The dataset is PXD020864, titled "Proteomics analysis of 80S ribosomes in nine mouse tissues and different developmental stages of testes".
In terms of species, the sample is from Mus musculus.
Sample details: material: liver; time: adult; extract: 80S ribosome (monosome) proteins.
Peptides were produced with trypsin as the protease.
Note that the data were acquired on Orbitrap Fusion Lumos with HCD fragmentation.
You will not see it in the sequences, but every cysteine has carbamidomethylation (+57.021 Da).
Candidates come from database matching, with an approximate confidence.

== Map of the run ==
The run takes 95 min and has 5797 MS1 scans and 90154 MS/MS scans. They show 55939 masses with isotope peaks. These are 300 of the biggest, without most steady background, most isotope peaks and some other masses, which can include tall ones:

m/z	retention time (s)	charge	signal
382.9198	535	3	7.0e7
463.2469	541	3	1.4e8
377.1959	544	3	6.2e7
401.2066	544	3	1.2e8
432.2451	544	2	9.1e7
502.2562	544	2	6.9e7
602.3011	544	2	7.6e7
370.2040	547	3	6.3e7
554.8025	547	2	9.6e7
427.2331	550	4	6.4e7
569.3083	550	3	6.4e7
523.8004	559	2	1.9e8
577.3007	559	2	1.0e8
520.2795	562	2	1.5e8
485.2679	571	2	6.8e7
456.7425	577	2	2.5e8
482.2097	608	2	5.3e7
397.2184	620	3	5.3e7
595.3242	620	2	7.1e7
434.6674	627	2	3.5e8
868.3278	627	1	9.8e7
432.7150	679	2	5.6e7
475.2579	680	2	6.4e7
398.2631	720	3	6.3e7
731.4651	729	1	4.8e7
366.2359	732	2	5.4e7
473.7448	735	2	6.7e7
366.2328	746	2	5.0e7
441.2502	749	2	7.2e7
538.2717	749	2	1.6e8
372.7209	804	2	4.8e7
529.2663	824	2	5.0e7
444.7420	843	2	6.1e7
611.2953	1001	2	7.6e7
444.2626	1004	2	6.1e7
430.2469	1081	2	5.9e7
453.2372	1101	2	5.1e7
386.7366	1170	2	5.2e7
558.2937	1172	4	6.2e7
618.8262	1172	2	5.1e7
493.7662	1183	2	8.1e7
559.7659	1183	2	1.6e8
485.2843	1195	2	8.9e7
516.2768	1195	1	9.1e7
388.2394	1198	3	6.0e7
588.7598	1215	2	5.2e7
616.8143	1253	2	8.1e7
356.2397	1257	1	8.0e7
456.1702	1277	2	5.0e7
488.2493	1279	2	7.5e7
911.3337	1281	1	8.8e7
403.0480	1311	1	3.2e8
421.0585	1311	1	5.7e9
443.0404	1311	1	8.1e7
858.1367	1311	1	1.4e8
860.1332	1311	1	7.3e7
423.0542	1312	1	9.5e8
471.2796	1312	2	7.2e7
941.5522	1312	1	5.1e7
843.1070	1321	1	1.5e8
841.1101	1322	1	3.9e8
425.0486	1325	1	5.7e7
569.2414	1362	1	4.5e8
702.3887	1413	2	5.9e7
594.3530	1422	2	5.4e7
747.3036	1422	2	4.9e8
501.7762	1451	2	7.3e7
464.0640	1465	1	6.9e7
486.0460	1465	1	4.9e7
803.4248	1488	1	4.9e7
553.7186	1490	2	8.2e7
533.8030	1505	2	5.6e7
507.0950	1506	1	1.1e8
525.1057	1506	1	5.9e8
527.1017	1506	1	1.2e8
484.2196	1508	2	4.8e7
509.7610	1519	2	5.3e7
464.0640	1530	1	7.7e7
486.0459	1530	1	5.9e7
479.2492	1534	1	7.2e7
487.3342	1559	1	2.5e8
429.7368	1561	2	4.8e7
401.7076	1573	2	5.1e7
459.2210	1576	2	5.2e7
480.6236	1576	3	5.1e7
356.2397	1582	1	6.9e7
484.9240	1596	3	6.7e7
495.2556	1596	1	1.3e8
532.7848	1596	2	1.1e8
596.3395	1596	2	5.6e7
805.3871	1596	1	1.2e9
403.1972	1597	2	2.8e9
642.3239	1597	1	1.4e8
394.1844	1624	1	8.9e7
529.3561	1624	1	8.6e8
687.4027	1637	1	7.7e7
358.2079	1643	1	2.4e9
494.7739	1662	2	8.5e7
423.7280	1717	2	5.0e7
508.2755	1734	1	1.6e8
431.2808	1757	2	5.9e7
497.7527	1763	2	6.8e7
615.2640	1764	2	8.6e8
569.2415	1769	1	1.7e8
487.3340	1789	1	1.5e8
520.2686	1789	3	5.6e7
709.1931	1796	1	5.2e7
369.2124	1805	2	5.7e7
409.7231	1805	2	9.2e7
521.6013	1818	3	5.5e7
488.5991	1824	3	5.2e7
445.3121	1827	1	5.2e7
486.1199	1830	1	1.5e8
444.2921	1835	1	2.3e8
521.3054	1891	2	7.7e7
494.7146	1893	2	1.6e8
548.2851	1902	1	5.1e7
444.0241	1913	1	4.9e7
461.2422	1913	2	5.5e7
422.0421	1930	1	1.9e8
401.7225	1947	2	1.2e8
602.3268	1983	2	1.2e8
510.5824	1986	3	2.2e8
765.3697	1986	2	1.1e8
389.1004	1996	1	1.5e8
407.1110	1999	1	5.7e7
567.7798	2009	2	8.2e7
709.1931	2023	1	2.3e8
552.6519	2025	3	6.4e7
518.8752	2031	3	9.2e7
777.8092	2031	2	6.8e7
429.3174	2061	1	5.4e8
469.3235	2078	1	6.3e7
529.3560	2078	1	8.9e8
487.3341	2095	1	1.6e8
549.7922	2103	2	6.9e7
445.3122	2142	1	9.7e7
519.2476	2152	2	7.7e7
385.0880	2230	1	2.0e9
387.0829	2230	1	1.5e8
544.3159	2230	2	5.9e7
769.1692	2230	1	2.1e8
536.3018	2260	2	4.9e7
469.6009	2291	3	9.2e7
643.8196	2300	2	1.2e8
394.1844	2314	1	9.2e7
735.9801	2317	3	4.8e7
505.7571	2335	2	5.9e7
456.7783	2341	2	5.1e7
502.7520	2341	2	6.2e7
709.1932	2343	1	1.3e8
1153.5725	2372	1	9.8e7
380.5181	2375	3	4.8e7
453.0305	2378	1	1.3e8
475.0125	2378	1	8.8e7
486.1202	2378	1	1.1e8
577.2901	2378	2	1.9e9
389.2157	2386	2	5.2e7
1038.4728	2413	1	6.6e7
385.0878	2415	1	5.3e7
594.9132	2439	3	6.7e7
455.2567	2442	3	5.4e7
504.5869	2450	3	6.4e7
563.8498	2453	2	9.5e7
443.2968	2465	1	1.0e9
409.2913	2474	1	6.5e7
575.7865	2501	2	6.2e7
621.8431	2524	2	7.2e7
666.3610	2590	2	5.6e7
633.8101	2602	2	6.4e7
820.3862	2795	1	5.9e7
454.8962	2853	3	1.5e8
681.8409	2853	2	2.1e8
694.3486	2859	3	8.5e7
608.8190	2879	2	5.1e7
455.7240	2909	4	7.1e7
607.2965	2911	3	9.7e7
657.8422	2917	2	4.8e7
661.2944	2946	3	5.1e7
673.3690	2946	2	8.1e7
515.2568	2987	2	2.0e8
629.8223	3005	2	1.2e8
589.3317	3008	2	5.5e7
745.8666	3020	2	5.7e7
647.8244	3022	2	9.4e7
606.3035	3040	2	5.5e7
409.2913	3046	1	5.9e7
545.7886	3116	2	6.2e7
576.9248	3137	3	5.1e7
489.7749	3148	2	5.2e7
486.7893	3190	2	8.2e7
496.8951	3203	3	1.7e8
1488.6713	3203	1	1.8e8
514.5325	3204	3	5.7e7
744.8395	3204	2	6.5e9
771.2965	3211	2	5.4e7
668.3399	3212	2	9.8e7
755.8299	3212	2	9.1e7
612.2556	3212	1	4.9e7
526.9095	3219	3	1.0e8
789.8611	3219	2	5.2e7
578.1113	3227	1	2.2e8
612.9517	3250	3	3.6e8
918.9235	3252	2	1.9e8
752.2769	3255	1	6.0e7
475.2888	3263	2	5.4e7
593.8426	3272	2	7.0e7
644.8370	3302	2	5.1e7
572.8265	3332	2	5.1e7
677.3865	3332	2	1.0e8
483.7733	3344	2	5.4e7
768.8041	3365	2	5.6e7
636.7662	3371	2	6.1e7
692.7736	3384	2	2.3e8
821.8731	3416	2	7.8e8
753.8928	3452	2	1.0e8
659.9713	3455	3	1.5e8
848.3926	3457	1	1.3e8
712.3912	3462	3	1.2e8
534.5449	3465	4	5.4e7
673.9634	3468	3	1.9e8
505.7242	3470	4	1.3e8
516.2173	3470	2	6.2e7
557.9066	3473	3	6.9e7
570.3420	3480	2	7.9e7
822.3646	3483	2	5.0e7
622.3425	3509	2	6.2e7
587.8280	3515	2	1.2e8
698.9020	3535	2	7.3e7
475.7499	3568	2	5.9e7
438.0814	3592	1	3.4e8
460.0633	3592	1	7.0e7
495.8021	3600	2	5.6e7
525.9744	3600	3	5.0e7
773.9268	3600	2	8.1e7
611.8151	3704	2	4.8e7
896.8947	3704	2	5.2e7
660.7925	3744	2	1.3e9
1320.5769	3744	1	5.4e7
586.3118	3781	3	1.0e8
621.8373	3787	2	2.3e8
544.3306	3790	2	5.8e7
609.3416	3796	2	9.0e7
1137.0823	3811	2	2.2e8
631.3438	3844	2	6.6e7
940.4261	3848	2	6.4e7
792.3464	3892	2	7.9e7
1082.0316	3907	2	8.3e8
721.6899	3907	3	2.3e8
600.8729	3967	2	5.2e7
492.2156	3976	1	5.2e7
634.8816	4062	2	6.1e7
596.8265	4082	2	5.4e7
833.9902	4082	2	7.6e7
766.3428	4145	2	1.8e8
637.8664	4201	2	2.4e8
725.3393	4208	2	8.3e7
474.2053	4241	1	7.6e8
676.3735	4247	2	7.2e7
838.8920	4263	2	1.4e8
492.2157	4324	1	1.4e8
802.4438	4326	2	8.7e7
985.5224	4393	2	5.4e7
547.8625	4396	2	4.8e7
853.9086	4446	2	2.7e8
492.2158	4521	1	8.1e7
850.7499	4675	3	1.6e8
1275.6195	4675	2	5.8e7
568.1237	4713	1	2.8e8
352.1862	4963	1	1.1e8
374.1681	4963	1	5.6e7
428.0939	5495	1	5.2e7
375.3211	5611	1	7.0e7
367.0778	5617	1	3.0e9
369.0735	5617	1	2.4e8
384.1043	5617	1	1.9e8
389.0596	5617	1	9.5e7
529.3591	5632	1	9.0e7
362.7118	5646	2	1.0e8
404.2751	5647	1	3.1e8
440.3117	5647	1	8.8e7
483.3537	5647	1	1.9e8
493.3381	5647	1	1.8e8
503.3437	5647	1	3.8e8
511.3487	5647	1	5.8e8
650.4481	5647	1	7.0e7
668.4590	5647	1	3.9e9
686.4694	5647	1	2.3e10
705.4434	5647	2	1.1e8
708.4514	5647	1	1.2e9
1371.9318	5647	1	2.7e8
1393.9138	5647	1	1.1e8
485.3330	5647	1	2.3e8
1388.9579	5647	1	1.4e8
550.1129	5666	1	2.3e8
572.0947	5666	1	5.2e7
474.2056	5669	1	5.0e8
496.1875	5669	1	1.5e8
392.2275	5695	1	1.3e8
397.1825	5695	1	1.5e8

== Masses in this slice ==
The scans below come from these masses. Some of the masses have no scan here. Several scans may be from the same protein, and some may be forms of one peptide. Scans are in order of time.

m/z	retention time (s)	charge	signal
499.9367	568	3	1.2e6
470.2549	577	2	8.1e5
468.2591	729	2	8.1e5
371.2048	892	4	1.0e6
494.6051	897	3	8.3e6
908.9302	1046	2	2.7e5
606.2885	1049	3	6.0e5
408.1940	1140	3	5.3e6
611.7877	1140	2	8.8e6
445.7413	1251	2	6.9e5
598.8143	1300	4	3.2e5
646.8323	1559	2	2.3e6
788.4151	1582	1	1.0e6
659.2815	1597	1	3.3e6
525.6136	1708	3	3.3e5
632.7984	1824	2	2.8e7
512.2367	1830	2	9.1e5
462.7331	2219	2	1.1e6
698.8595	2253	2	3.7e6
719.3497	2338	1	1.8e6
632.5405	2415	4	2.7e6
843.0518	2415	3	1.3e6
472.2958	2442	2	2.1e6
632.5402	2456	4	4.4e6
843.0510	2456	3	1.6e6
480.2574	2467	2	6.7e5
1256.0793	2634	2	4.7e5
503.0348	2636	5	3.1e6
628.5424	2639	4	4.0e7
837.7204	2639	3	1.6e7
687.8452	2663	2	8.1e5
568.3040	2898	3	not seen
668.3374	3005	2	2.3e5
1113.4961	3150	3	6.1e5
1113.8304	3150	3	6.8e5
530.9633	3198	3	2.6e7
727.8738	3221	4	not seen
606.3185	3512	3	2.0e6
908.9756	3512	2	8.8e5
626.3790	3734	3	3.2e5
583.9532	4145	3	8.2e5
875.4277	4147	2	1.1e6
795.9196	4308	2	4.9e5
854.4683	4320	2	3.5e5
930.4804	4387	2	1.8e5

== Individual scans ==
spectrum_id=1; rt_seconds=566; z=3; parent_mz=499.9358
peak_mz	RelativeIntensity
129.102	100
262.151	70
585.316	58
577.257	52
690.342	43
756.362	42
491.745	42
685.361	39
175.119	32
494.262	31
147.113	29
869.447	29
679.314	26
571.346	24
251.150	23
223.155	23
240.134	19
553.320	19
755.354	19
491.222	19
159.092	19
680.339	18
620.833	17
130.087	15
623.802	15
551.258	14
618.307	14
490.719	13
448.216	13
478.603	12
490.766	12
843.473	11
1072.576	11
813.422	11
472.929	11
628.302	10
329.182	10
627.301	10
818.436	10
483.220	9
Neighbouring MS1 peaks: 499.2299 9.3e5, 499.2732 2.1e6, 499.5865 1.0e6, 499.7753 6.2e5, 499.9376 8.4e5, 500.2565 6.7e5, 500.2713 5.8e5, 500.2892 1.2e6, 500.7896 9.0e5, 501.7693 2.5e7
Best hit: KEAPPM(+15.99)EKPEVVK
Estimated probability: 99%
Peak labels: {"y1-H2O": 129.102, "b5++": 262.151, "y10++": 585.316, "y12++": 685.361, "precursor-NH3+++": 494.262, "y1": 147.113, "y5": 571.346, "b2-H2O": 240.134, "y10-CH4SO++": 553.320, "y11++": 620.833, "y1-NH3": 130.087, "b11-NH3++": 618.307, "precursor-CH4SO+++": 478.603, "y9": 1072.576, "b3": 329.182}

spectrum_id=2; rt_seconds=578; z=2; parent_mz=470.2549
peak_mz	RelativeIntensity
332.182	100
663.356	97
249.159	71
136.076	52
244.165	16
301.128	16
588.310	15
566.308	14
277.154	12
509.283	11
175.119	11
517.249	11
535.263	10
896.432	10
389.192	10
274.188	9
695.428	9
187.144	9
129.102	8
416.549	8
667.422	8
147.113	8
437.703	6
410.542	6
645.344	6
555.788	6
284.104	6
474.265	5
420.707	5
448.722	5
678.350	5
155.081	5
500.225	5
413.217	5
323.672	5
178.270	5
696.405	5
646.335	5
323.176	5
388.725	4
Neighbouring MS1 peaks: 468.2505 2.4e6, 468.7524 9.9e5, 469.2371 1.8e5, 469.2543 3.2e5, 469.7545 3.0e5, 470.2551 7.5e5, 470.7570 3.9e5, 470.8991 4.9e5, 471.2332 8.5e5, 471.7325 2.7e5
Best hit: YLPGPHQK
Estimated probability: 99%
Peak labels: {"y6++": 332.182, "y6": 663.356, "a2": 249.159, "imm(Y)": 136.076, "y5": 566.308, "b2": 277.154, "y4": 509.283, "internal PGPHQ": 517.249, "internal PGPH": 389.192, "y1-H2O": 129.102, "y1": 147.113, "internal PG": 155.081, "b4-H2O": 413.217, "y6-NH3++": 323.672, "y6-NH3": 646.335, "y7++": 388.725}

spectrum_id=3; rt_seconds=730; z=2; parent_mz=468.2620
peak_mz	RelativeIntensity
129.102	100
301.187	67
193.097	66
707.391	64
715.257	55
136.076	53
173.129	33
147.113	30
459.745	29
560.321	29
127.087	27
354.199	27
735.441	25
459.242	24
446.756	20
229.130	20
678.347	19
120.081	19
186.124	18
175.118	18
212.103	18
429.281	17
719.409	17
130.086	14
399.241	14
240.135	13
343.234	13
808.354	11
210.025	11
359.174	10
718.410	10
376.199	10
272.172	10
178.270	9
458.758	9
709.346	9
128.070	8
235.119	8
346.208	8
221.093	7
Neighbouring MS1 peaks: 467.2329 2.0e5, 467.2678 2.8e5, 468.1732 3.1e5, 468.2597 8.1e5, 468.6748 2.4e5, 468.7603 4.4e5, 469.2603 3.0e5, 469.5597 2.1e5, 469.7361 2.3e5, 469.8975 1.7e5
Best hit: (+43.01)-GKFMKPGK
Estimated probability: 45%
Other possibilities: GK(+43.01)FMKPGK (40%)
The site of the modification is ambiguous.
Peak labels under the best match: {"y1-H2O": 129.102, "y3": 301.187, "y6": 707.391, "y1": 147.113, "precursor-NH3++": 459.745, "y5": 560.321, "y6++": 354.199, "b2": 229.130, "imm(F)": 120.081, "y2-H2O": 186.124, "b2-NH3": 212.103, "y4": 429.281, "y1-NH3": 130.086, "b3-NH3": 359.174, "b3": 376.199}

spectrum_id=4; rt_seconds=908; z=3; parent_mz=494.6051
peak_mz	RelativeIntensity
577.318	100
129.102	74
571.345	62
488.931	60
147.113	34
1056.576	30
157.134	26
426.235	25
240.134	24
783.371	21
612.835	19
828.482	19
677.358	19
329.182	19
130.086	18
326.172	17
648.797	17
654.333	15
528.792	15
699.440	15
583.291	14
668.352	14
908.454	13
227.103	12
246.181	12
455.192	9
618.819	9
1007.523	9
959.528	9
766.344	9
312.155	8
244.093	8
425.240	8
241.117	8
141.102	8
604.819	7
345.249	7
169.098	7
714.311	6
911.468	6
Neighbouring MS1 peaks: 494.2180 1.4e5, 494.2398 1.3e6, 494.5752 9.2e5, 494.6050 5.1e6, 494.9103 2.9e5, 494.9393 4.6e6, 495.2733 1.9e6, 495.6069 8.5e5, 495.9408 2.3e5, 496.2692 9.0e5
Compared with scan 1, this peptide measures about 15.99 Da lighter. The peaks in common include that scan's b3, y1 and y5. Shifted by that mass, divided by the ion's charge: that scan's y9 to 1056.576, y10++ to 577.318, y11++ to 612.835, y12++ to 677.358.
Best hit: KEAPPMEKPEVVK
Estimated probability: 99%
Peak labels: {"y10++": 577.318, "y1-H2O": 129.102, "y5": 571.345, "precursor-NH3+++": 488.931, "y1": 147.113, "y9": 1056.576, "b4": 426.235, "b2-H2O": 240.134, "b7": 783.371, "y11++": 612.835, "y7": 828.482, "y12++": 677.358, "b3": 329.182, "y1-NH3": 130.086, "internal PEV": 326.172, "b6": 654.333, "y9++": 528.792, "y6": 699.440, "internal PPMEK": 583.291, "b12++": 668.352, "internal PE": 227.103, "y2": 246.181, "b11++": 618.819, "y8": 959.528, "b7-NH3": 766.344, "b3-NH3": 312.155, "internal PEVV": 425.240, "b2-NH3": 241.117, "internal AP-CO": 141.102, "y3": 345.249, "internal AP": 169.098, "b8": 911.468}

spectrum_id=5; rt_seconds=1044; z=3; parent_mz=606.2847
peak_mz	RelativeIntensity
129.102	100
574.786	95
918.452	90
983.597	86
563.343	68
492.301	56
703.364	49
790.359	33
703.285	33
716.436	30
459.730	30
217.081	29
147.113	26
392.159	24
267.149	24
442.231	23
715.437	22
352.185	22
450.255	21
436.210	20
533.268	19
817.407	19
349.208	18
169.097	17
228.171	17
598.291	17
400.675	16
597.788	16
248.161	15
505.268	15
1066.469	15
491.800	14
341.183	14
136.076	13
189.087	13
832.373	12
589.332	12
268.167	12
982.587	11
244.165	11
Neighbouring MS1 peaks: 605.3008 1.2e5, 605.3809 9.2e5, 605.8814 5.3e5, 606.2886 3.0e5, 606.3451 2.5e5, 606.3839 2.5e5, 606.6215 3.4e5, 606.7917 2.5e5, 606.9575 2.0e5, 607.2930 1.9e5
Best hit: TDEDKNPVTNPTTQEK
Estimated probability: 90%
Peak labels: {"y1-H2O": 129.102, "y8": 918.452, "y6": 703.364, "b6": 703.285, "y8++": 459.730, "b2": 217.081, "y1": 147.113, "b7-NH3++": 392.159, "y6++": 352.185, "y7": 817.407, "b7++": 400.675, "a2": 189.087}

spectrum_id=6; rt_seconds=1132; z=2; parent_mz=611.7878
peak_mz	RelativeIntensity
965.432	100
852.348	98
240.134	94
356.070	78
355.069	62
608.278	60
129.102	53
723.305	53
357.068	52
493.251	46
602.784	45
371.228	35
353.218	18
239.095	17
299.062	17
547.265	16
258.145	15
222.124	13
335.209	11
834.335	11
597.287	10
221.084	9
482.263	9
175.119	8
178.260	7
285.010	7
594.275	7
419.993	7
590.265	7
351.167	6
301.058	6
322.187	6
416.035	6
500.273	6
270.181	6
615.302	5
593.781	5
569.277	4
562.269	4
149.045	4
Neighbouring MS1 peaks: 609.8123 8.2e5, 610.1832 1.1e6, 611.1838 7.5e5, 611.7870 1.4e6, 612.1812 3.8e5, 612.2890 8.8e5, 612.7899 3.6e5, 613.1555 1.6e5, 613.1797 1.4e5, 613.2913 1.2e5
Best hit: EKIEDN(+0.98)GNFR
Estimated probability: 99%
Peak labels: {"y8": 965.432, "y7": 852.348, "b2-H2O": 240.134, "y5": 608.278, "y6": 723.305, "y4": 493.251, "precursor-H2O++": 602.784, "b3": 371.228, "b3-H2O": 353.218, "y9++": 547.265, "b2": 258.145, "y7-H2O": 834.335, "b5-H2O": 597.287, "b4-H2O": 482.263, "y1": 175.119, "y2": 322.187, "b4": 500.273, "b5": 615.302}

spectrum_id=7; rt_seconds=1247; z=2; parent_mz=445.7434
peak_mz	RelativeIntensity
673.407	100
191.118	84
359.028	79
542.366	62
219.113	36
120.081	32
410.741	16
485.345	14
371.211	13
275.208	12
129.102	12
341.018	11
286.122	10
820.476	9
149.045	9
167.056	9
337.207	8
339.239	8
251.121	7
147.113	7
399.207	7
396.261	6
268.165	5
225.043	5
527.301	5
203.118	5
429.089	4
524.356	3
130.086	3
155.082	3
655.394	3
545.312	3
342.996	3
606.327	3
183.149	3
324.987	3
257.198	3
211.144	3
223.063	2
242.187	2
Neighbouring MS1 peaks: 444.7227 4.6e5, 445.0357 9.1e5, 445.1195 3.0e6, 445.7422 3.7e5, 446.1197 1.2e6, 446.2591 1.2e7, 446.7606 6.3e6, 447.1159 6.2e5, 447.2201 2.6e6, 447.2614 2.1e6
Best hit: GNIMLSQK
Estimated probability: 90%
Peak labels: {"y1-H2O": 129.102, "y1": 147.113, "y1-NH3": 130.086, "y5": 606.327}
Looks chimeric with: AFMGPLKK, charge 2, m/z 446.26; its peaks: b2 219.113, y2 275.208, y4 485.345, y5 542.366, y6 673.407, y7 820.476

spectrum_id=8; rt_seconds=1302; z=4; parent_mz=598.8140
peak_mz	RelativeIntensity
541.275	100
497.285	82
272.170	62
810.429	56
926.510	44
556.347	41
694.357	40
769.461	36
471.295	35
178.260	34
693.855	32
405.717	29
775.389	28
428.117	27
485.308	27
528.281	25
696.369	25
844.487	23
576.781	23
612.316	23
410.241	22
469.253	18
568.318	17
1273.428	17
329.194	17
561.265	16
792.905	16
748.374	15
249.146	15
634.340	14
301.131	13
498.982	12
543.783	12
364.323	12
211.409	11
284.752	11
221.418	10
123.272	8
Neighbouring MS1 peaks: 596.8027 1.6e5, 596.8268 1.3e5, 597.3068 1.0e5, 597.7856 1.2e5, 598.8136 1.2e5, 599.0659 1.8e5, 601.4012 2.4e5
Best hit: RPAGSVQNPVYHNQPLHPAPGR
Estimated probability: 99%
Peak labels: {"y5": 497.285, "b8": 810.429, "y12++ isotope": 694.357, "y12++": 693.855, "b8++": 405.717, "y14+++": 528.281, "b7": 696.369, "y8": 844.487, "y11++": 612.316, "b5": 469.253, "b6": 568.318, "y3": 329.194, "y5++": 249.146, "y6": 634.340, "y10++": 543.783}

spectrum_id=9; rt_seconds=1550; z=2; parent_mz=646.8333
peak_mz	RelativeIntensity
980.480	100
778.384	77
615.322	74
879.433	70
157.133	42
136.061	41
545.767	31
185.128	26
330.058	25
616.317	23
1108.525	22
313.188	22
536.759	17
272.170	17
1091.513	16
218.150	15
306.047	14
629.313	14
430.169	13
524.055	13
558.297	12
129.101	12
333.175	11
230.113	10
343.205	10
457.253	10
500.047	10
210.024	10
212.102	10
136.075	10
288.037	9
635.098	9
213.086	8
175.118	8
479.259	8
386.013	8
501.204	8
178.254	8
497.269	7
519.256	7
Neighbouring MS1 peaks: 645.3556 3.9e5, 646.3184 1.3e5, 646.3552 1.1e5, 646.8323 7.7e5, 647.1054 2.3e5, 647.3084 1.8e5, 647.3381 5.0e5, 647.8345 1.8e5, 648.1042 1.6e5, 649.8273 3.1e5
Best hit: ALQTTYGTNAPR
Estimated probability: 99%
Peak labels: {"y9": 980.480, "y7": 778.384, "y6": 615.322, "y8": 879.433, "a2": 157.133, "y10-H2O++": 545.767, "b2": 185.128, "y10": 1108.525, "b3": 313.188, "y2": 272.170, "y10-NH3": 1091.513, "y5": 558.297, "internal QT": 230.113, "y3": 343.205, "y4": 457.253, "internal QT-H2O": 212.102, "imm(Y)": 136.075, "y1": 175.118, "b5-H2O": 497.269}

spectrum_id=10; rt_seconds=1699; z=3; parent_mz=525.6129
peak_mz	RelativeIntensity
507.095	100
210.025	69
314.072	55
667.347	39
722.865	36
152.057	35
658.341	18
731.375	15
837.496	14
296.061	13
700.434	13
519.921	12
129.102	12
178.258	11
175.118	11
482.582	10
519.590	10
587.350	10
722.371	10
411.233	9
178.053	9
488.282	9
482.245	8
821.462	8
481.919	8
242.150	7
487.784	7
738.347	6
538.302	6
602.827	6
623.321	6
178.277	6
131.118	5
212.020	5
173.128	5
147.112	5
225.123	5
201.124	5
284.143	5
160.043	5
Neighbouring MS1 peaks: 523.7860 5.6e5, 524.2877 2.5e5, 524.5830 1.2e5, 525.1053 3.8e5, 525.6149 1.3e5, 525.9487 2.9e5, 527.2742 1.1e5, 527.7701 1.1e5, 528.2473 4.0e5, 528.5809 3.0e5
Best hit: IQEETHHLVEAIR
Estimated probability: 99%
Peak labels: {"y11++": 667.347, "y12-NH3++": 722.865, "y11-H2O++": 658.341, "y12++": 731.375, "y7": 837.496, "y6": 700.434, "y1": 175.118, "y5": 587.350, "y12-H2O++": 722.371, "y4": 488.282, "b2": 242.150, "y8++": 487.784, "b6": 738.347, "y9++": 538.302, "y10++": 602.827, "b2-NH3": 225.123}

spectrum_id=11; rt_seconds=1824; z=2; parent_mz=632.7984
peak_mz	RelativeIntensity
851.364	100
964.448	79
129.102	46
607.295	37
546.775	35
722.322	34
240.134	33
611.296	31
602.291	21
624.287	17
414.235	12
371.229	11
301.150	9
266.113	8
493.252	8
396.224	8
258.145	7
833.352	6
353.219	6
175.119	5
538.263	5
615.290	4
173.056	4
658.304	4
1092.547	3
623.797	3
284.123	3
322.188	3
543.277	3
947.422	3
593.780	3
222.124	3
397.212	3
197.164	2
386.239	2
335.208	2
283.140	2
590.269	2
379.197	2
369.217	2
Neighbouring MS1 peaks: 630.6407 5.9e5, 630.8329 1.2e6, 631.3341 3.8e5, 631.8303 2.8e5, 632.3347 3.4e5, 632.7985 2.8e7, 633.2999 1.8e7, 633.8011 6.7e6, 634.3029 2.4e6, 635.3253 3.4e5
Against scan 6, this peptide measures about 42.02 Da heavier. The peaks in common include scan 6's y1, y2 and y4.
Best hit: (+43.01)-EKIEDNGNFR
Estimated probability: 90%
Peak labels: {"y7": 851.364, "y8": 964.448, "y5": 607.295, "y9++": 546.775, "y6": 722.322, "precursor-NH3++": 624.287, "b3": 414.235, "internal KIE": 371.229, "b2": 301.150, "y4": 493.252, "b3-H2O": 396.224, "y7-H2O": 833.352, "internal KIE-H2O": 353.219, "y1": 175.119, "y9-NH3++": 538.263, "b1": 173.056, "b5": 658.304, "y9": 1092.547, "precursor-H2O++": 623.797, "b2-NH3": 284.123, "y2": 322.188, "b4": 543.277, "y8-NH3": 947.422, "b3-NH3": 397.212, "a3": 386.239, "b2-H2O": 283.140, "y5-NH3": 590.269}

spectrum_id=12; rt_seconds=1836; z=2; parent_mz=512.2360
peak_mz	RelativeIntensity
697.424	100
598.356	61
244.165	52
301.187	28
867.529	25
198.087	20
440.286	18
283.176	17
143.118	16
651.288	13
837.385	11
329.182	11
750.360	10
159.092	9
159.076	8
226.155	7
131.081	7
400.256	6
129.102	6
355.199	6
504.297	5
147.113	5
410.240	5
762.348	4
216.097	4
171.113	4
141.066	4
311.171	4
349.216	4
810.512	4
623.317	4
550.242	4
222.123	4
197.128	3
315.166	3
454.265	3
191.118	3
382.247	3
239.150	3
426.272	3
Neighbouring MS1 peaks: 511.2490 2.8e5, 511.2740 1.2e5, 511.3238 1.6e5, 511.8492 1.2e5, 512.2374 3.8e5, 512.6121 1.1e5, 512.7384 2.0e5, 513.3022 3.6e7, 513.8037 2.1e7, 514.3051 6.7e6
Best hit: WSVTSCGAR
Estimated probability: 90%
Peak labels: {"y6": 651.288, "y8": 837.385, "y7": 750.360, "imm(W)": 159.092, "y5": 550.242}

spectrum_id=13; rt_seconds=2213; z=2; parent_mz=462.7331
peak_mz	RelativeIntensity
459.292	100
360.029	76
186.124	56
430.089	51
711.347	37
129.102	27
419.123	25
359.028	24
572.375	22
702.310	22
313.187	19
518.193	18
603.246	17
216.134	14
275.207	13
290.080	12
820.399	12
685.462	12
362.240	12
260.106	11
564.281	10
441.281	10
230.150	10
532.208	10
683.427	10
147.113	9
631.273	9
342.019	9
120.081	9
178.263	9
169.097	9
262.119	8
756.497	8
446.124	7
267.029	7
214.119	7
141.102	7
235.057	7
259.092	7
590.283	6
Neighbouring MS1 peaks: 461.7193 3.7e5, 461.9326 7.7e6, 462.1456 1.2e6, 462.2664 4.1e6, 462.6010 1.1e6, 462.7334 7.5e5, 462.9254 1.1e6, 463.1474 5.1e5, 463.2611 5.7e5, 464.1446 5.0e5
Best hit: NVFNMTAK
Estimated probability: 90%
Peak labels: {"a2": 186.124, "y6": 711.347, "y1-H2O": 129.102, "y5": 564.281, "y1": 147.113, "imm(F)": 120.081, "b2": 214.119}
Looks chimeric with: VCEEIAIIPSKK, charge 3, m/z 462.92; its peaks: b2 260.106, y2 275.207, y3 362.240, y4 459.292, b4 518.193, y5 572.375, b5 631.273, y6 685.462, b6 702.310, y7 756.497

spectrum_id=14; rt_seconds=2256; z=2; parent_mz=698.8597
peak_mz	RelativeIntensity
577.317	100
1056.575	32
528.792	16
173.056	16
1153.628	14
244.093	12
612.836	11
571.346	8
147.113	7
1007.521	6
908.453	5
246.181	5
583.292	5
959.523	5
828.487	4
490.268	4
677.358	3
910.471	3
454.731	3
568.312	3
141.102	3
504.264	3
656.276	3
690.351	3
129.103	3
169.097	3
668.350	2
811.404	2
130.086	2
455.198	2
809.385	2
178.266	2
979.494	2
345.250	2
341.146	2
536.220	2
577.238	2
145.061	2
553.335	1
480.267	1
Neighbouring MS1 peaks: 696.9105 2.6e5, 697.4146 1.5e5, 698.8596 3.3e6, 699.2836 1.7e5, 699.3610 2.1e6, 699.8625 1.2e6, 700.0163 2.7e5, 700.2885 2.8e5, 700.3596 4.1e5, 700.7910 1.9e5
Relative to scan 4, the neutral mass is about 85.09 Da lighter. Shared peaks include that scan's y3, y5, y7, y8, y9, y9++, y10++ and y11++. Shifted by that mass: scan 4's b3 to 244.093 (b2 here), b4 to 341.146 (b3 here).
Best hit: (+43.01)-EAPPMEKPEVVK
Estimated probability: 90%
Peak labels: {"y10++": 577.317, "y9": 1056.575, "y9++": 528.792, "b1": 173.056, "y10": 1153.628, "b2": 244.093, "y11++": 612.836, "y5": 571.346, "y1": 147.113, "y2": 246.181, "internal PPMEK": 583.292, "y8": 959.523, "y7": 828.487, "y10-H2O++": 568.312, "internal AP-CO": 141.102, "precursor-NH3++": 690.351, "y1-H2O": 129.103, "internal AP": 169.097, "y1-NH3": 130.086, "internal PPME": 455.198, "y3": 345.250, "b3": 341.146, "a1": 145.061, "y5-H2O": 553.335, "y8++": 480.267}

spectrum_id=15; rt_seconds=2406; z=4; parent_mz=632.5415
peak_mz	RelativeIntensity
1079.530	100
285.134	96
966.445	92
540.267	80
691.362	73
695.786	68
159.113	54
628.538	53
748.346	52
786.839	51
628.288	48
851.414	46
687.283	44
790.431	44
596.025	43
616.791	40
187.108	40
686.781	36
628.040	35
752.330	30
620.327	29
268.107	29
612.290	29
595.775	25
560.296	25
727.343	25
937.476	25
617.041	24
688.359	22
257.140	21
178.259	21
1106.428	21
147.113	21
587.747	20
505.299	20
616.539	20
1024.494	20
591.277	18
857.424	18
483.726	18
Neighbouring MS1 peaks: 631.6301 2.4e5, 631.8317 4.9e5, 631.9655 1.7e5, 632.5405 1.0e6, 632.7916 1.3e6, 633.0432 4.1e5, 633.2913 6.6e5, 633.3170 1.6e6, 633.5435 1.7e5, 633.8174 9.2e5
Best hit: FHTVRDEECSELSM(+15.99)VADKTEK
Estimated probability: 99%
Peak labels: {"b2": 285.134, "y6": 691.362, "b11++": 695.786, "precursor-NH3++++ isotope": 628.538, "y19+++": 748.346, "b13-H2O++": 786.839, "precursor-NH3++++": 628.288, "b11-NH3++": 687.283, "y7": 790.431, "y20++++ isotope": 596.025, "precursor-CH4SO++++ isotope": 616.791, "b11-H2O++": 686.781, "precursor-H2O++++": 628.040, "b12++": 752.330, "y5": 620.327, "y20++++": 595.775, "y10-H2O++": 560.296, "y8": 937.476, "precursor-CH4SO++++ 2nd isotope": 617.041, "a2": 257.140, "y1": 147.113, "b9++": 587.747, "y4": 505.299, "precursor-CH4SO++++": 616.539, "y9": 1024.494}

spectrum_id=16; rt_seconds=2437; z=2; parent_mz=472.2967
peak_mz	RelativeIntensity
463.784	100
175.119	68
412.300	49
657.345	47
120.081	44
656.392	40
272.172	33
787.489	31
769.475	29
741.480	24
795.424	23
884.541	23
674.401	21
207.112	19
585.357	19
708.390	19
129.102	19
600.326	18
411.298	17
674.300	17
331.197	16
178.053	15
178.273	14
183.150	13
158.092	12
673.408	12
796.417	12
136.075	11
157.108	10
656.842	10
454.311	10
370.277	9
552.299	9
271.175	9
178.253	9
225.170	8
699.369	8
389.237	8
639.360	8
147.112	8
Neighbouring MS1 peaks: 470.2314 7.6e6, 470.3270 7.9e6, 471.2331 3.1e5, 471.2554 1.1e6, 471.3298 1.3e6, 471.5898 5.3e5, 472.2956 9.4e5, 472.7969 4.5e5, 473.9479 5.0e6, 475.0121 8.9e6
Best hit: RLALMALR
Estimated probability: 99%
Peak labels: {"precursor-NH3++": 463.784, "y1": 175.119, "b6": 656.392, "y7": 787.489, "b7": 769.475, "a7": 741.480, "y6": 674.401, "b5": 585.357, "y1-NH3": 158.092, "y1-H2O": 157.108, "b4": 454.311, "y2-NH3": 271.175, "b6-NH3": 639.360}

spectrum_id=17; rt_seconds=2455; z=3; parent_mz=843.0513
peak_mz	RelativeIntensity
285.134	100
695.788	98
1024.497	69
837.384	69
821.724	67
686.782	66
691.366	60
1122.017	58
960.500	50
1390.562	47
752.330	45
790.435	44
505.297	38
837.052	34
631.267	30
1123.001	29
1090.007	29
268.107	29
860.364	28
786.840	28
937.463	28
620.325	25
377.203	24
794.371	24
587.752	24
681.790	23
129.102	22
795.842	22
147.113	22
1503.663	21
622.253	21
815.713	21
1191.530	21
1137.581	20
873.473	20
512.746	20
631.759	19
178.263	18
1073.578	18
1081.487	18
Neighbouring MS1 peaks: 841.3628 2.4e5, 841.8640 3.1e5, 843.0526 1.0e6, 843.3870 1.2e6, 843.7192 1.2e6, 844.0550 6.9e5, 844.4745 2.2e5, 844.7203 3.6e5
Same neutral mass as scan 15, at another charge. The peaks in common include scan 15's b12++, y1, y4, y5, y6, y7, y8 and y9.
Best hit: FHTVRDEECSELSM(+15.99)VADKTEK
Estimated probability: 99%
Peak labels: {"b2": 285.134, "b11++": 695.788, "y9": 1024.497, "precursor-NH3+++": 837.384, "precursor-CH4SO+++": 821.724, "b11-H2O++": 686.782, "y6": 691.366, "y19++": 1122.017, "y9-CH4SO": 960.500, "b11": 1390.562, "b12++": 752.330, "y7": 790.435, "y4": 505.297, "precursor-H2O+++": 837.052, "b10++": 631.267, "y19-CH4SO++": 1090.007, "b14-H2O++": 860.364, "b13-H2O++": 786.840, "y8": 937.463, "y5": 620.325, "y3": 377.203, "b9++": 587.752, "y1-H2O": 129.102, "b13++": 795.842, "y1": 147.113, "b12": 1503.663, "y10": 1137.581, "y8-CH4SO": 873.473, "y9++": 512.746, "y10-CH4SO": 1073.578}

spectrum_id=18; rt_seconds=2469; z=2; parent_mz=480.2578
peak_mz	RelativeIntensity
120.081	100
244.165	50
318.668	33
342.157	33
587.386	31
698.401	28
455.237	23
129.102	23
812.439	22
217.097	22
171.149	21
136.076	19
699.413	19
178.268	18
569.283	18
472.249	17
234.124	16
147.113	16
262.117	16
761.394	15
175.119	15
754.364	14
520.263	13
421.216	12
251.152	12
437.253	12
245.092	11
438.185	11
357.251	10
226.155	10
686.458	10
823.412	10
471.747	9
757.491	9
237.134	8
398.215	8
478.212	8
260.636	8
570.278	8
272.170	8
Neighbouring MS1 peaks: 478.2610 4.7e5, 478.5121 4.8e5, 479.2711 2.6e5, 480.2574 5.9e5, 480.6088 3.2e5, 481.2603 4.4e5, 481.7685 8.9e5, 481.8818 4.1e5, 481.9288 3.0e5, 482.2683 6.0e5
Best hit: FNGFHLPK
Estimated probability: 99%
Peak labels: {"imm(F)": 120.081, "y2": 244.165, "internal GFH": 342.157, "y6": 698.401, "internal GFHL": 455.237, "y1-H2O": 129.102, "y7": 812.439, "a2": 234.124, "y1": 147.113, "b2": 262.117, "b2-NH3": 245.092, "y3": 357.251, "y2-H2O": 226.155, "precursor-NH3++": 471.747, "y7-NH3++": 398.215}

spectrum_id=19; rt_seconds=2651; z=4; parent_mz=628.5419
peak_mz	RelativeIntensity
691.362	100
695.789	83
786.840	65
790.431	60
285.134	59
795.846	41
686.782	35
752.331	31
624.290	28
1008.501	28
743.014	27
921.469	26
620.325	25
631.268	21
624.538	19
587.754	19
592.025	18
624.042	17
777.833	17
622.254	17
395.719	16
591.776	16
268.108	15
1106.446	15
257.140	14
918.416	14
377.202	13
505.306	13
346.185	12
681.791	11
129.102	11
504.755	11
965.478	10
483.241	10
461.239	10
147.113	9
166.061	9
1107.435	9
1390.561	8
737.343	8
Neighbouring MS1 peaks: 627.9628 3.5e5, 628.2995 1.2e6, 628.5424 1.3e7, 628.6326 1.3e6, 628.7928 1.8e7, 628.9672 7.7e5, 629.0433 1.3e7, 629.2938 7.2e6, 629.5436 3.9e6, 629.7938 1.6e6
Against scan 17, this peptide measures about 15.99 Da lighter. The peaks in common include that scan's b11++, b12++, b13++, y1, y3, y5, y6 and y7. Shifted by that mass, divided by the ion's charge: that scan's y8 to 921.469, y9 to 1008.501, y9++ to 504.755.
Best hit: FHTVRDEECSELSMVADKTEK
Estimated probability: 99%
Peak labels: {"y6": 691.362, "b11++": 695.789, "b13-H2O++": 786.840, "y7": 790.431, "b2": 285.134, "b13++": 795.846, "b11-H2O++": 686.782, "b12++": 752.331, "precursor-NH3++++": 624.290, "y9": 1008.501, "y19+++": 743.014, "y8": 921.469, "y5": 620.325, "b10++": 631.268, "precursor-NH3++++ isotope": 624.538, "b9++": 587.754, "y20++++ isotope": 592.025, "precursor-H2O++++": 624.042, "y7++": 395.719, "y20++++": 591.776, "a2": 257.140, "y3": 377.202, "y6++": 346.185, "y1-H2O": 129.102, "y9++": 504.755, "y8++": 461.239, "y1": 147.113, "b11": 1390.561}

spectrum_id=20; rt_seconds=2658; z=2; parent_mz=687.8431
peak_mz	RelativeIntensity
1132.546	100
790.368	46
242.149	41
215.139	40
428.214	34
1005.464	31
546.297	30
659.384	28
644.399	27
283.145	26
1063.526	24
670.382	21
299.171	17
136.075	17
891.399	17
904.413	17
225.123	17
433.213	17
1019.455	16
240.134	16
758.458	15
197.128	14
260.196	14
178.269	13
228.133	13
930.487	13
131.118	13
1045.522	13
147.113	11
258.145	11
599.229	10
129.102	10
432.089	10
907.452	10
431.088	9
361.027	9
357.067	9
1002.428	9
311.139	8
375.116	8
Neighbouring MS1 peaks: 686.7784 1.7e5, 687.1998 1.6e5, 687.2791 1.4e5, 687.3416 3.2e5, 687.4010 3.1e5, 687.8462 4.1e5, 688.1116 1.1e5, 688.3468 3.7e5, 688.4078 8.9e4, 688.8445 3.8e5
Best hit: EISDGDVIISGNR
Estimated probability: 99%
Peak labels: {"y11": 1132.546, "a2": 215.139, "y5": 546.297, "y6": 659.384, "b2-H2O": 225.123, "y4": 433.213, "internal ISG-H2O": 240.134, "y7": 758.458, "y9": 930.487, "y10": 1045.522, "internal ISG": 258.145, "b6-H2O": 599.229}

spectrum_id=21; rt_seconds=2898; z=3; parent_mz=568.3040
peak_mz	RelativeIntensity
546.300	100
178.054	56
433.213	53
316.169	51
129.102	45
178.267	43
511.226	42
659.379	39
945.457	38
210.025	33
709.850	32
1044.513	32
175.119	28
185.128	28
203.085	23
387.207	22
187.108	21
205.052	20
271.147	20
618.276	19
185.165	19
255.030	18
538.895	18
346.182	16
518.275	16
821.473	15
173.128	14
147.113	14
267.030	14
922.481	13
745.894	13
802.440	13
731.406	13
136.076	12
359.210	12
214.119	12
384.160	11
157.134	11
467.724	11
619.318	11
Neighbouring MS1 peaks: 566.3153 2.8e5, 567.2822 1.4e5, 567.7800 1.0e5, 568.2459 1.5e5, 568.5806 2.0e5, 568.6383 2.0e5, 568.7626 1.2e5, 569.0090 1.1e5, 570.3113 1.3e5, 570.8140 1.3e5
Relative to scan 20, this peptide measures about 328.22 Da heavier. Shared peaks include scan 20's y4, y5 and y6.
Best hit: SLKEISDGDVIISGNR
Estimated probability: 90%
Peak labels: {"y5": 546.300, "y4": 433.213, "y6": 659.379, "b9": 945.457, "b10": 1044.513, "y1": 175.119, "b7++": 387.207, "y3": 346.182, "a2": 173.128}

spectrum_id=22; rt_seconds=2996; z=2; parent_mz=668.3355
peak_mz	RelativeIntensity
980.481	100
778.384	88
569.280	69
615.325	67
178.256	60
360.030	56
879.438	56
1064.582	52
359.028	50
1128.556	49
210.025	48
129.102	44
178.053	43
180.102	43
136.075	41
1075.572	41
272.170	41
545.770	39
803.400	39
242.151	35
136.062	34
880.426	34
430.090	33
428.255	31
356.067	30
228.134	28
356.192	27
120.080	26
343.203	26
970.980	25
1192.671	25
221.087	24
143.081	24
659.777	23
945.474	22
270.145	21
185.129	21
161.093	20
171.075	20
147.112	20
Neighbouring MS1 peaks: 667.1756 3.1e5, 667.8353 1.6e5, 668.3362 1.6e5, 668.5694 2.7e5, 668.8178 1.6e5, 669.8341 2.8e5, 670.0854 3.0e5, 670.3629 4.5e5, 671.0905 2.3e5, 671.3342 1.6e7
Compared with scan 9, this peptide measures about 43.00 Da heavier. Recurring here: that scan's y2, y3, y6 and y9. Shifted by that mass: scan 9's b2 to 228.134, b3 to 356.192.
Best hit: (+43.01)-ALQTTYGTNAPR
Estimated probability: 85%
Peak labels: {"y9": 980.481, "b7": 778.384, "y6": 615.325, "b8": 879.438, "imm(Y)": 136.075, "y2": 272.170, "y10-H2O++": 545.770, "b2": 228.134, "b3": 356.192, "y3": 343.203}

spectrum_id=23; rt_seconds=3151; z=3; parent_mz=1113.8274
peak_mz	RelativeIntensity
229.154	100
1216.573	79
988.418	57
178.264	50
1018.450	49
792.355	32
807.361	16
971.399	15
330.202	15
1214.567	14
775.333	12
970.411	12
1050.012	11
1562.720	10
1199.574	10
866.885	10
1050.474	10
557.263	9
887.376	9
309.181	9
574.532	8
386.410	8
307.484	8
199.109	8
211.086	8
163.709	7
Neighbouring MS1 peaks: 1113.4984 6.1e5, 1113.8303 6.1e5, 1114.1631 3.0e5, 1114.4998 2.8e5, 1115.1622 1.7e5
Best hit: KFTDEGNPEPVNNNGYSCVPSDEKNSETPL with an M+1 precursor
Estimated probability: 85%
Peak labels: {"y2": 229.154, "y11": 1216.573, "b9": 1018.450, "b7": 792.355, "b15++": 807.361, "y3": 330.202, "b11": 1214.567, "b7-NH3": 775.333, "y14": 1562.720, "internal TP": 199.109}

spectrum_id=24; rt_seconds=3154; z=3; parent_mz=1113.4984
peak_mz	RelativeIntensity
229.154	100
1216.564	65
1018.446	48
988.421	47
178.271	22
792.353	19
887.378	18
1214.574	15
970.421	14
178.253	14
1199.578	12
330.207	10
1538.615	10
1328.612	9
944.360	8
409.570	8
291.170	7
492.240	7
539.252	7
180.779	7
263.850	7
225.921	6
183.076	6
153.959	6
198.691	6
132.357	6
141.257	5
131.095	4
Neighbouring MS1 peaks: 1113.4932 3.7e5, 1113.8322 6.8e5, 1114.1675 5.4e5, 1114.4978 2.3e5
Best hit: KFTDEGNPEPVNNNGYSCVPSDEKNSETPL
Estimated probability: 90%
Peak labels: {"y2": 229.154, "y11": 1216.564, "b9": 1018.446, "b7": 792.353, "b11": 1214.574, "y3": 330.207, "b12": 1328.612, "b4": 492.240}

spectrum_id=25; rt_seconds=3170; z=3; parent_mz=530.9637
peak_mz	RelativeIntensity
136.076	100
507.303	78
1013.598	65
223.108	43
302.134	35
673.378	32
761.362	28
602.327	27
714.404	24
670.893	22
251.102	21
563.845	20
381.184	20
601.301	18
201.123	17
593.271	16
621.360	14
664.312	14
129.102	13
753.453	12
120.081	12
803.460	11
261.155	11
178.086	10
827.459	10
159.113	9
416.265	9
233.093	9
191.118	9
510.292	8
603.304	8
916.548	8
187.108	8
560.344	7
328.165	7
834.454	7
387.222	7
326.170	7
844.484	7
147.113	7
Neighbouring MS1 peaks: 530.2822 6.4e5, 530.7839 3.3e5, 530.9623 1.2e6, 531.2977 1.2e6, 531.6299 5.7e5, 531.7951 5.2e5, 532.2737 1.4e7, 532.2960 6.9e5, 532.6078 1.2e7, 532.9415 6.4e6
Best hit: YSVDIPLDKTVVNK
Estimated probability: 99%
Peak labels: {"imm(Y)": 136.076, "y9++": 507.303, "y9": 1013.598, "a2": 223.108, "internal SVD": 302.134, "y13++": 714.404, "y12++": 670.893, "b2": 251.102, "y10++": 563.845, "internal TV": 201.123, "y11++": 621.360, "y1-H2O": 129.102, "y7": 803.460, "y2": 261.155, "internal SV-CO": 159.113, "b2-H2O": 233.093, "y8": 916.548, "internal SV": 187.108, "y5": 560.344, "internal DIP": 326.170, "y1": 147.113}

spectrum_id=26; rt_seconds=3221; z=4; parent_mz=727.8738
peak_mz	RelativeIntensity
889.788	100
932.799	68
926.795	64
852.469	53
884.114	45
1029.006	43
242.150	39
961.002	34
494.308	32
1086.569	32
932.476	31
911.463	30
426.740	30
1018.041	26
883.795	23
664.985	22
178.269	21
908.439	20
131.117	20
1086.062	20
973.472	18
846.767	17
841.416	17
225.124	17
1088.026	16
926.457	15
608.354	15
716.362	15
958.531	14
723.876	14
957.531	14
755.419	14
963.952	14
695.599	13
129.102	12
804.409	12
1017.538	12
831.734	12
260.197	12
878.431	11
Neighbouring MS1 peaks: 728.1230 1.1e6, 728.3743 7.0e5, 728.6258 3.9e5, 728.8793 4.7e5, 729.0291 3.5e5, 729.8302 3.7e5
Best hit: IQEETHHLVEAIREEGGQPFNPHLK
Estimated probability: 99%
Peak labels: {"y23+++": 889.788, "y7": 852.469, "b18++": 1029.006, "b2": 242.150, "y17++": 961.002, "y4": 494.308, "y19++ isotope": 1086.569, "y24+++": 932.476, "y16++": 911.463, "y7++": 426.740, "y18++ isotope": 1018.041, "y19++": 1086.062, "y22+++": 846.767, "b2-NH3": 225.124, "y5": 608.354, "y6": 755.419, "y1-H2O": 129.102, "y18++": 1017.538, "y2": 260.197}

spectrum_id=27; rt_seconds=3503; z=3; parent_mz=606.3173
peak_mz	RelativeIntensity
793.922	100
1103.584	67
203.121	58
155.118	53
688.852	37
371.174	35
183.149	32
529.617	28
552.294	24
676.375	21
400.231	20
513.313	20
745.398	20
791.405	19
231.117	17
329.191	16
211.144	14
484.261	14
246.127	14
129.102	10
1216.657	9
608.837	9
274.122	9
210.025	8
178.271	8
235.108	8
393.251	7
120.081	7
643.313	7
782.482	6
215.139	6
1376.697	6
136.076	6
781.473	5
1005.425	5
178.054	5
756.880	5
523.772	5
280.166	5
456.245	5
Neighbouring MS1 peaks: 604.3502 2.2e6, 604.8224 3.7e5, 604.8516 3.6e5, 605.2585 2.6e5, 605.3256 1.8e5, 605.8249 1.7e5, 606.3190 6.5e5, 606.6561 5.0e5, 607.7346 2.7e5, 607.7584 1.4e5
Best hit: VMPICLPSKDYIAPGR
Estimated probability: 99%
Peak labels: {"y14++": 793.922, "y10": 1103.584, "a2": 203.121, "y12++": 688.852, "internal PIC": 371.174, "internal PI-CO": 183.149, "y14+++": 529.617, "y10++": 552.294, "y6": 676.375, "y4": 400.231, "y5": 513.313, "y13++": 745.398, "y7": 791.405, "b2": 231.117, "y3": 329.191, "internal PI": 211.144, "internal PICL": 484.261, "internal IC-CO": 246.127, "y11": 1216.657, "y11++": 608.837, "internal IC": 274.122, "y12": 1376.697, "imm(Y)": 136.076}

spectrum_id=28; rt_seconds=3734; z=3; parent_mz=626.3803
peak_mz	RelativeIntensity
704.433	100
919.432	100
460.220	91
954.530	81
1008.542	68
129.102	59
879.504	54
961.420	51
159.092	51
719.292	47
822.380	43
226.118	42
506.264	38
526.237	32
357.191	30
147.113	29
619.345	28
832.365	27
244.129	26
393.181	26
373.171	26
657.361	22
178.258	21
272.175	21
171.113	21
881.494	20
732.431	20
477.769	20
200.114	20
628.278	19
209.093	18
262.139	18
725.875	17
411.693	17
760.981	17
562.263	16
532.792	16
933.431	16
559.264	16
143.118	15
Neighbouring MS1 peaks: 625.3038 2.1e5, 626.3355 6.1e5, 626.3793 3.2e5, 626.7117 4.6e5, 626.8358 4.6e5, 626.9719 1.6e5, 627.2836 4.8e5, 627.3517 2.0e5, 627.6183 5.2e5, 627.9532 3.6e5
Best hit: GLWIPEGEKVKIPVAIK
Estimated probability: 90%
Peak labels: {"y13++": 704.433, "y1-H2O": 129.102, "imm(W)": 159.092, "b3": 357.191, "y1": 147.113, "b11++": 619.345, "b2": 171.113, "y14++": 760.981, "a2": 143.118}
Looks chimeric with: DKEFLILMDK, charge 2, m/z 626.34; its peaks: b2 244.129, y2 262.139, b3 373.171, y3 393.181, y4 506.264, y6 732.431, y7 879.504, y8 1008.542

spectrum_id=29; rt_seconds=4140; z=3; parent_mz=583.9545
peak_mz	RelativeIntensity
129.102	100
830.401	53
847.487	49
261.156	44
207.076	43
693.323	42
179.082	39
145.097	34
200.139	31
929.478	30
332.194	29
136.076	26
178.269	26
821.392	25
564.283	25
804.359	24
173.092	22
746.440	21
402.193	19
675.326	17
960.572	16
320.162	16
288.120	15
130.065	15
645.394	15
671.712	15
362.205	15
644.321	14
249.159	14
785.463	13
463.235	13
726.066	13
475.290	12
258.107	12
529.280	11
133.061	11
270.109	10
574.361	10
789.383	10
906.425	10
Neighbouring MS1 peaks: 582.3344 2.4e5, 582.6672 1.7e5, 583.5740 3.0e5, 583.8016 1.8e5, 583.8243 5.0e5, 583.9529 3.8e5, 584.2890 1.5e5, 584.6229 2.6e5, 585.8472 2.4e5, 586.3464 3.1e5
Best hit: ATDLKDWVQETMAKN
Estimated probability: 99%
Peak labels: {"b7": 830.401, "y2": 261.156, "y6": 693.323, "a2": 145.097, "internal AK": 200.139, "b8": 929.478, "y3": 332.194, "y7": 821.392, "y5": 564.283, "y7-NH3": 804.359, "b2": 173.092, "y7-H2O++": 402.193, "y11++": 675.326, "b3": 288.120, "b6": 644.321, "y4": 463.235, "internal QE": 258.107, "b9++": 529.280, "y1": 133.061, "b3-H2O": 270.109, "y13++": 789.383}

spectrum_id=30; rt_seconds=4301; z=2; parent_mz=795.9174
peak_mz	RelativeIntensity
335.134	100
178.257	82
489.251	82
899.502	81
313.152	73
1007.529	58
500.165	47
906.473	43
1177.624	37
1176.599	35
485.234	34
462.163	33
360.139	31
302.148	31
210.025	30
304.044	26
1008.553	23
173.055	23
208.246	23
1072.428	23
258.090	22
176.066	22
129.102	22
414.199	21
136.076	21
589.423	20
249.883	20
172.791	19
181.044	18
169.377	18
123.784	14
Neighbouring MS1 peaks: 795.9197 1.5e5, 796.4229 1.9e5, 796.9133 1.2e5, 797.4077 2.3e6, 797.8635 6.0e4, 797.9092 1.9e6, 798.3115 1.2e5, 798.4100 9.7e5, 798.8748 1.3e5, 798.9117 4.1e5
Best hit: (+43.01)-EIQAVTGNSQVFVR
Estimated probability: 40%
Other possibilities: FPGINYPVLTPNMK (15%)
Another sequence also explains some of the peaks.
Peak labels under the best match: {"y9": 1007.529, "y8": 906.473, "y11": 1177.624, "b4": 485.234, "b1": 173.055, "b3": 414.199}

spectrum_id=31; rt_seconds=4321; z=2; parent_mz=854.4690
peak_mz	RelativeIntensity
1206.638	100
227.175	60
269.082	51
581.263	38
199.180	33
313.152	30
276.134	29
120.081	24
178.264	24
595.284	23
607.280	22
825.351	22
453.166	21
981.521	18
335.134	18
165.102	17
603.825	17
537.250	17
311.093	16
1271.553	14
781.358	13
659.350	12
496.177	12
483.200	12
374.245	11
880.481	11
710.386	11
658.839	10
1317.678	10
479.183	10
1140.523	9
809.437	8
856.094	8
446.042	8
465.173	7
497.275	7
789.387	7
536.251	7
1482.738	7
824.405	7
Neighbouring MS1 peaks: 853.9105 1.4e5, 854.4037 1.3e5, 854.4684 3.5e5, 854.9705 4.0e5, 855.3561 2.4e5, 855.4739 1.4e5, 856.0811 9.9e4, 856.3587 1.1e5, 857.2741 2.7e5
Best hit: ILFQPQTAVYESLAK
Estimated probability: 99%
Peak labels: {"y11": 1206.638, "b2": 227.175, "a2": 199.180, "internal FQ": 276.134, "imm(F)": 120.081, "y9": 981.521, "y11++": 603.825, "y12-NH3++": 659.350, "b3": 374.245, "y8": 880.481, "y6": 710.386, "y12-H2O++": 658.839, "y12-NH3": 1317.678, "y7": 809.437, "internal PQTAV": 497.275}

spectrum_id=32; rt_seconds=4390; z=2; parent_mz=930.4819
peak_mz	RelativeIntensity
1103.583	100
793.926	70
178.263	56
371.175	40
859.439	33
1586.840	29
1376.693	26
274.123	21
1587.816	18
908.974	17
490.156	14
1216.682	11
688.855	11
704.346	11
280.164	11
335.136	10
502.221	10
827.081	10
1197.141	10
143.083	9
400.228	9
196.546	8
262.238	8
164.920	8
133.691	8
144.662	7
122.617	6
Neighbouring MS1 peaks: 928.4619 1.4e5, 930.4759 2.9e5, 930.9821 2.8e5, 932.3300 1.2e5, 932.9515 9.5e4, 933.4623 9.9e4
Best hit: (+43.01)-VMPICLPSKDYIAPGR
Estimated probability: 40%
Peak labels: {"y10": 1103.583, "y14++": 793.926, "b3": 371.175, "y15++": 859.439, "y14": 1586.840, "y12": 1376.693, "b2": 274.123, "y11": 1216.682, "y12++": 688.855, "b1": 143.083, "y4": 400.228}

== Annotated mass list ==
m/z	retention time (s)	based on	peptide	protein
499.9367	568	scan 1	KEAPPM(+15.99)EKPEVVK	Rps15
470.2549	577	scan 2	YLPGPHQK	Cyp2j5
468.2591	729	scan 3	(+43.01)-GKFMKPGK (site uncertain)	Rpl27
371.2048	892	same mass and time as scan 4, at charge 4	KEAPPMEKPEVVK	Rps15
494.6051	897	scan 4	KEAPPMEKPEVVK	Rps15
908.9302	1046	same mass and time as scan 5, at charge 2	TDEDKNPVTNPTTQEK	Slco1b2
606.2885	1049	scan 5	TDEDKNPVTNPTTQEK	Slco1b2
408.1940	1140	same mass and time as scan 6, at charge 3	EKIEDN(+0.98)GNFR	Mup11 (or a close relative)
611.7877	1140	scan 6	EKIEDN(+0.98)GNFR	Mup11 (or a close relative)
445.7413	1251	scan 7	GNIMLSQK	Hsd17b4
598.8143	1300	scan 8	RPAGSVQNPVYHNQPLHPAPGR	Egfr
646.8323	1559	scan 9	ALQTTYGTNAPR	Akr7a2
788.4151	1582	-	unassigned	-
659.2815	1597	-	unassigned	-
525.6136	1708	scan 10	IQEETHHLVEAIR	Cyp2j5
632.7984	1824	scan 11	(+43.01)-EKIEDNGNFR	Mup11 (or a close relative)
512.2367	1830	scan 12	WSVTSCGAR	Slco1b2
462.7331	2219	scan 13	NVFNMTAK	Mrps5
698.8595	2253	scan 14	(+43.01)-EAPPMEKPEVVK	Rps15
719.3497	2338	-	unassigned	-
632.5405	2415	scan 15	FHTVRDEECSELSM(+15.99)VADKTEK	Mup11 (or a close relative)
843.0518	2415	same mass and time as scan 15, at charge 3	FHTVRDEECSELSM(+15.99)VADKTEK	Mup11 (or a close relative)
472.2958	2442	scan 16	RLALMALR	Cyp2j5
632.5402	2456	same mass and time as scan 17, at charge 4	FHTVRDEECSELSM(+15.99)VADKTEK	Mup11 (or a close relative)
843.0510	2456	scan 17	FHTVRDEECSELSM(+15.99)VADKTEK	Mup11 (or a close relative)
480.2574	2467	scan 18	FNGFHLPK	Cyp2j5
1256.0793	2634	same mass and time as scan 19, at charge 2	FHTVRDEECSELSMVADKTEK	Mup11 (or a close relative)
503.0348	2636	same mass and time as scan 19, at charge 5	FHTVRDEECSELSMVADKTEK	Mup11 (or a close relative)
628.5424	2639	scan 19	FHTVRDEECSELSMVADKTEK	Mup11 (or a close relative)
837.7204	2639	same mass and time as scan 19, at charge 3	FHTVRDEECSELSMVADKTEK	Mup11 (or a close relative)
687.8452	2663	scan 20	EISDGDVIISGNR	Egfr
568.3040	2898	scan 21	SLKEISDGDVIISGNR	Egfr
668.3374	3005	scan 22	(+43.01)-ALQTTYGTNAPR	Akr7a2
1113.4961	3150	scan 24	KFTDEGNPEPVNNNGYSCVPSDEKNSETPL	Slco1b2
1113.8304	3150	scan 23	KFTDEGNPEPVNNNGYSCVPSDEKNSETPL with an M+1 precursor	Slco1b2
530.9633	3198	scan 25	YSVDIPLDKTVVNK	Rpl27
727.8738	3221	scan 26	IQEETHHLVEAIREEGGQPFNPHLK	Cyp2j5
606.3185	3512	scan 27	VMPICLPSKDYIAPGR	Hp
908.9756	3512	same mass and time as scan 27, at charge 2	VMPICLPSKDYIAPGR	Hp
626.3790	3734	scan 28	GLWIPEGEKVKIPVAIK	Egfr
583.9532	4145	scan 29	ATDLKDWVQETMAKN	Hp
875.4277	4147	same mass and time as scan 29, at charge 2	ATDLKDWVQETMAKN	Hp
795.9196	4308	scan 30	(+43.01)-EIQAVTGNSQVFVR (only a guess)	Rdh11, if the peptide is right
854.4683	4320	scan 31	ILFQPQTAVYESLAK	Sec24d
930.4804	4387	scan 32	(+43.01)-VMPICLPSKDYIAPGR (only a guess)	Hp, if the peptide is right

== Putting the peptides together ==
- Scans 1, 4 and 14: 2 peptides of Small ribosomal subunit protein uS19 (Rps15, P62843). These scans cover residues 65-77 of its 145 residues.
- Scans 2, 10, 16, 18 and 26: 5 peptides of Cytochrome P450 2J5 (Cyp2j5, O54749). These scans cover residues 139-146, 159-183, 239-246 and 389-396 of its 501 residues.
- Scans 3 and 25: 2 peptides of Large ribosomal subunit protein eL27 (Rpl27, P61358). These scans cover residues 2-9 and 85-98 of its 136 residues.
- Scans 5, 12, 23 and 24: 3 peptides of Solute carrier organic anion transporter family member 1B2 (Slco1b2, Q9JJL3). These scans cover residues 296-311, 598-606 and 660-689 of its 689 residues.
- Scans 6, 11, 15, 17 and 19: 2 peptides of Major urinary protein 11 (Mup11, P04938). These scans cover residues 49-58 and 75-95 of its 181 residues. Each could also come from a close relative.
- Scans 8, 20, 21 and 28: 4 peptides of Epidermal growth factor receptor (Egfr, Q01279). These scans cover residues 452-467, 731-747 and 1100-1121 of its 1210 residues.
- Scans 27 and 29: 2 peptides of Haptoglobin (Hp, Q61646). These scans cover residues 203-218 and 333-347 of its 347 residues. Scan 32 may belong here too.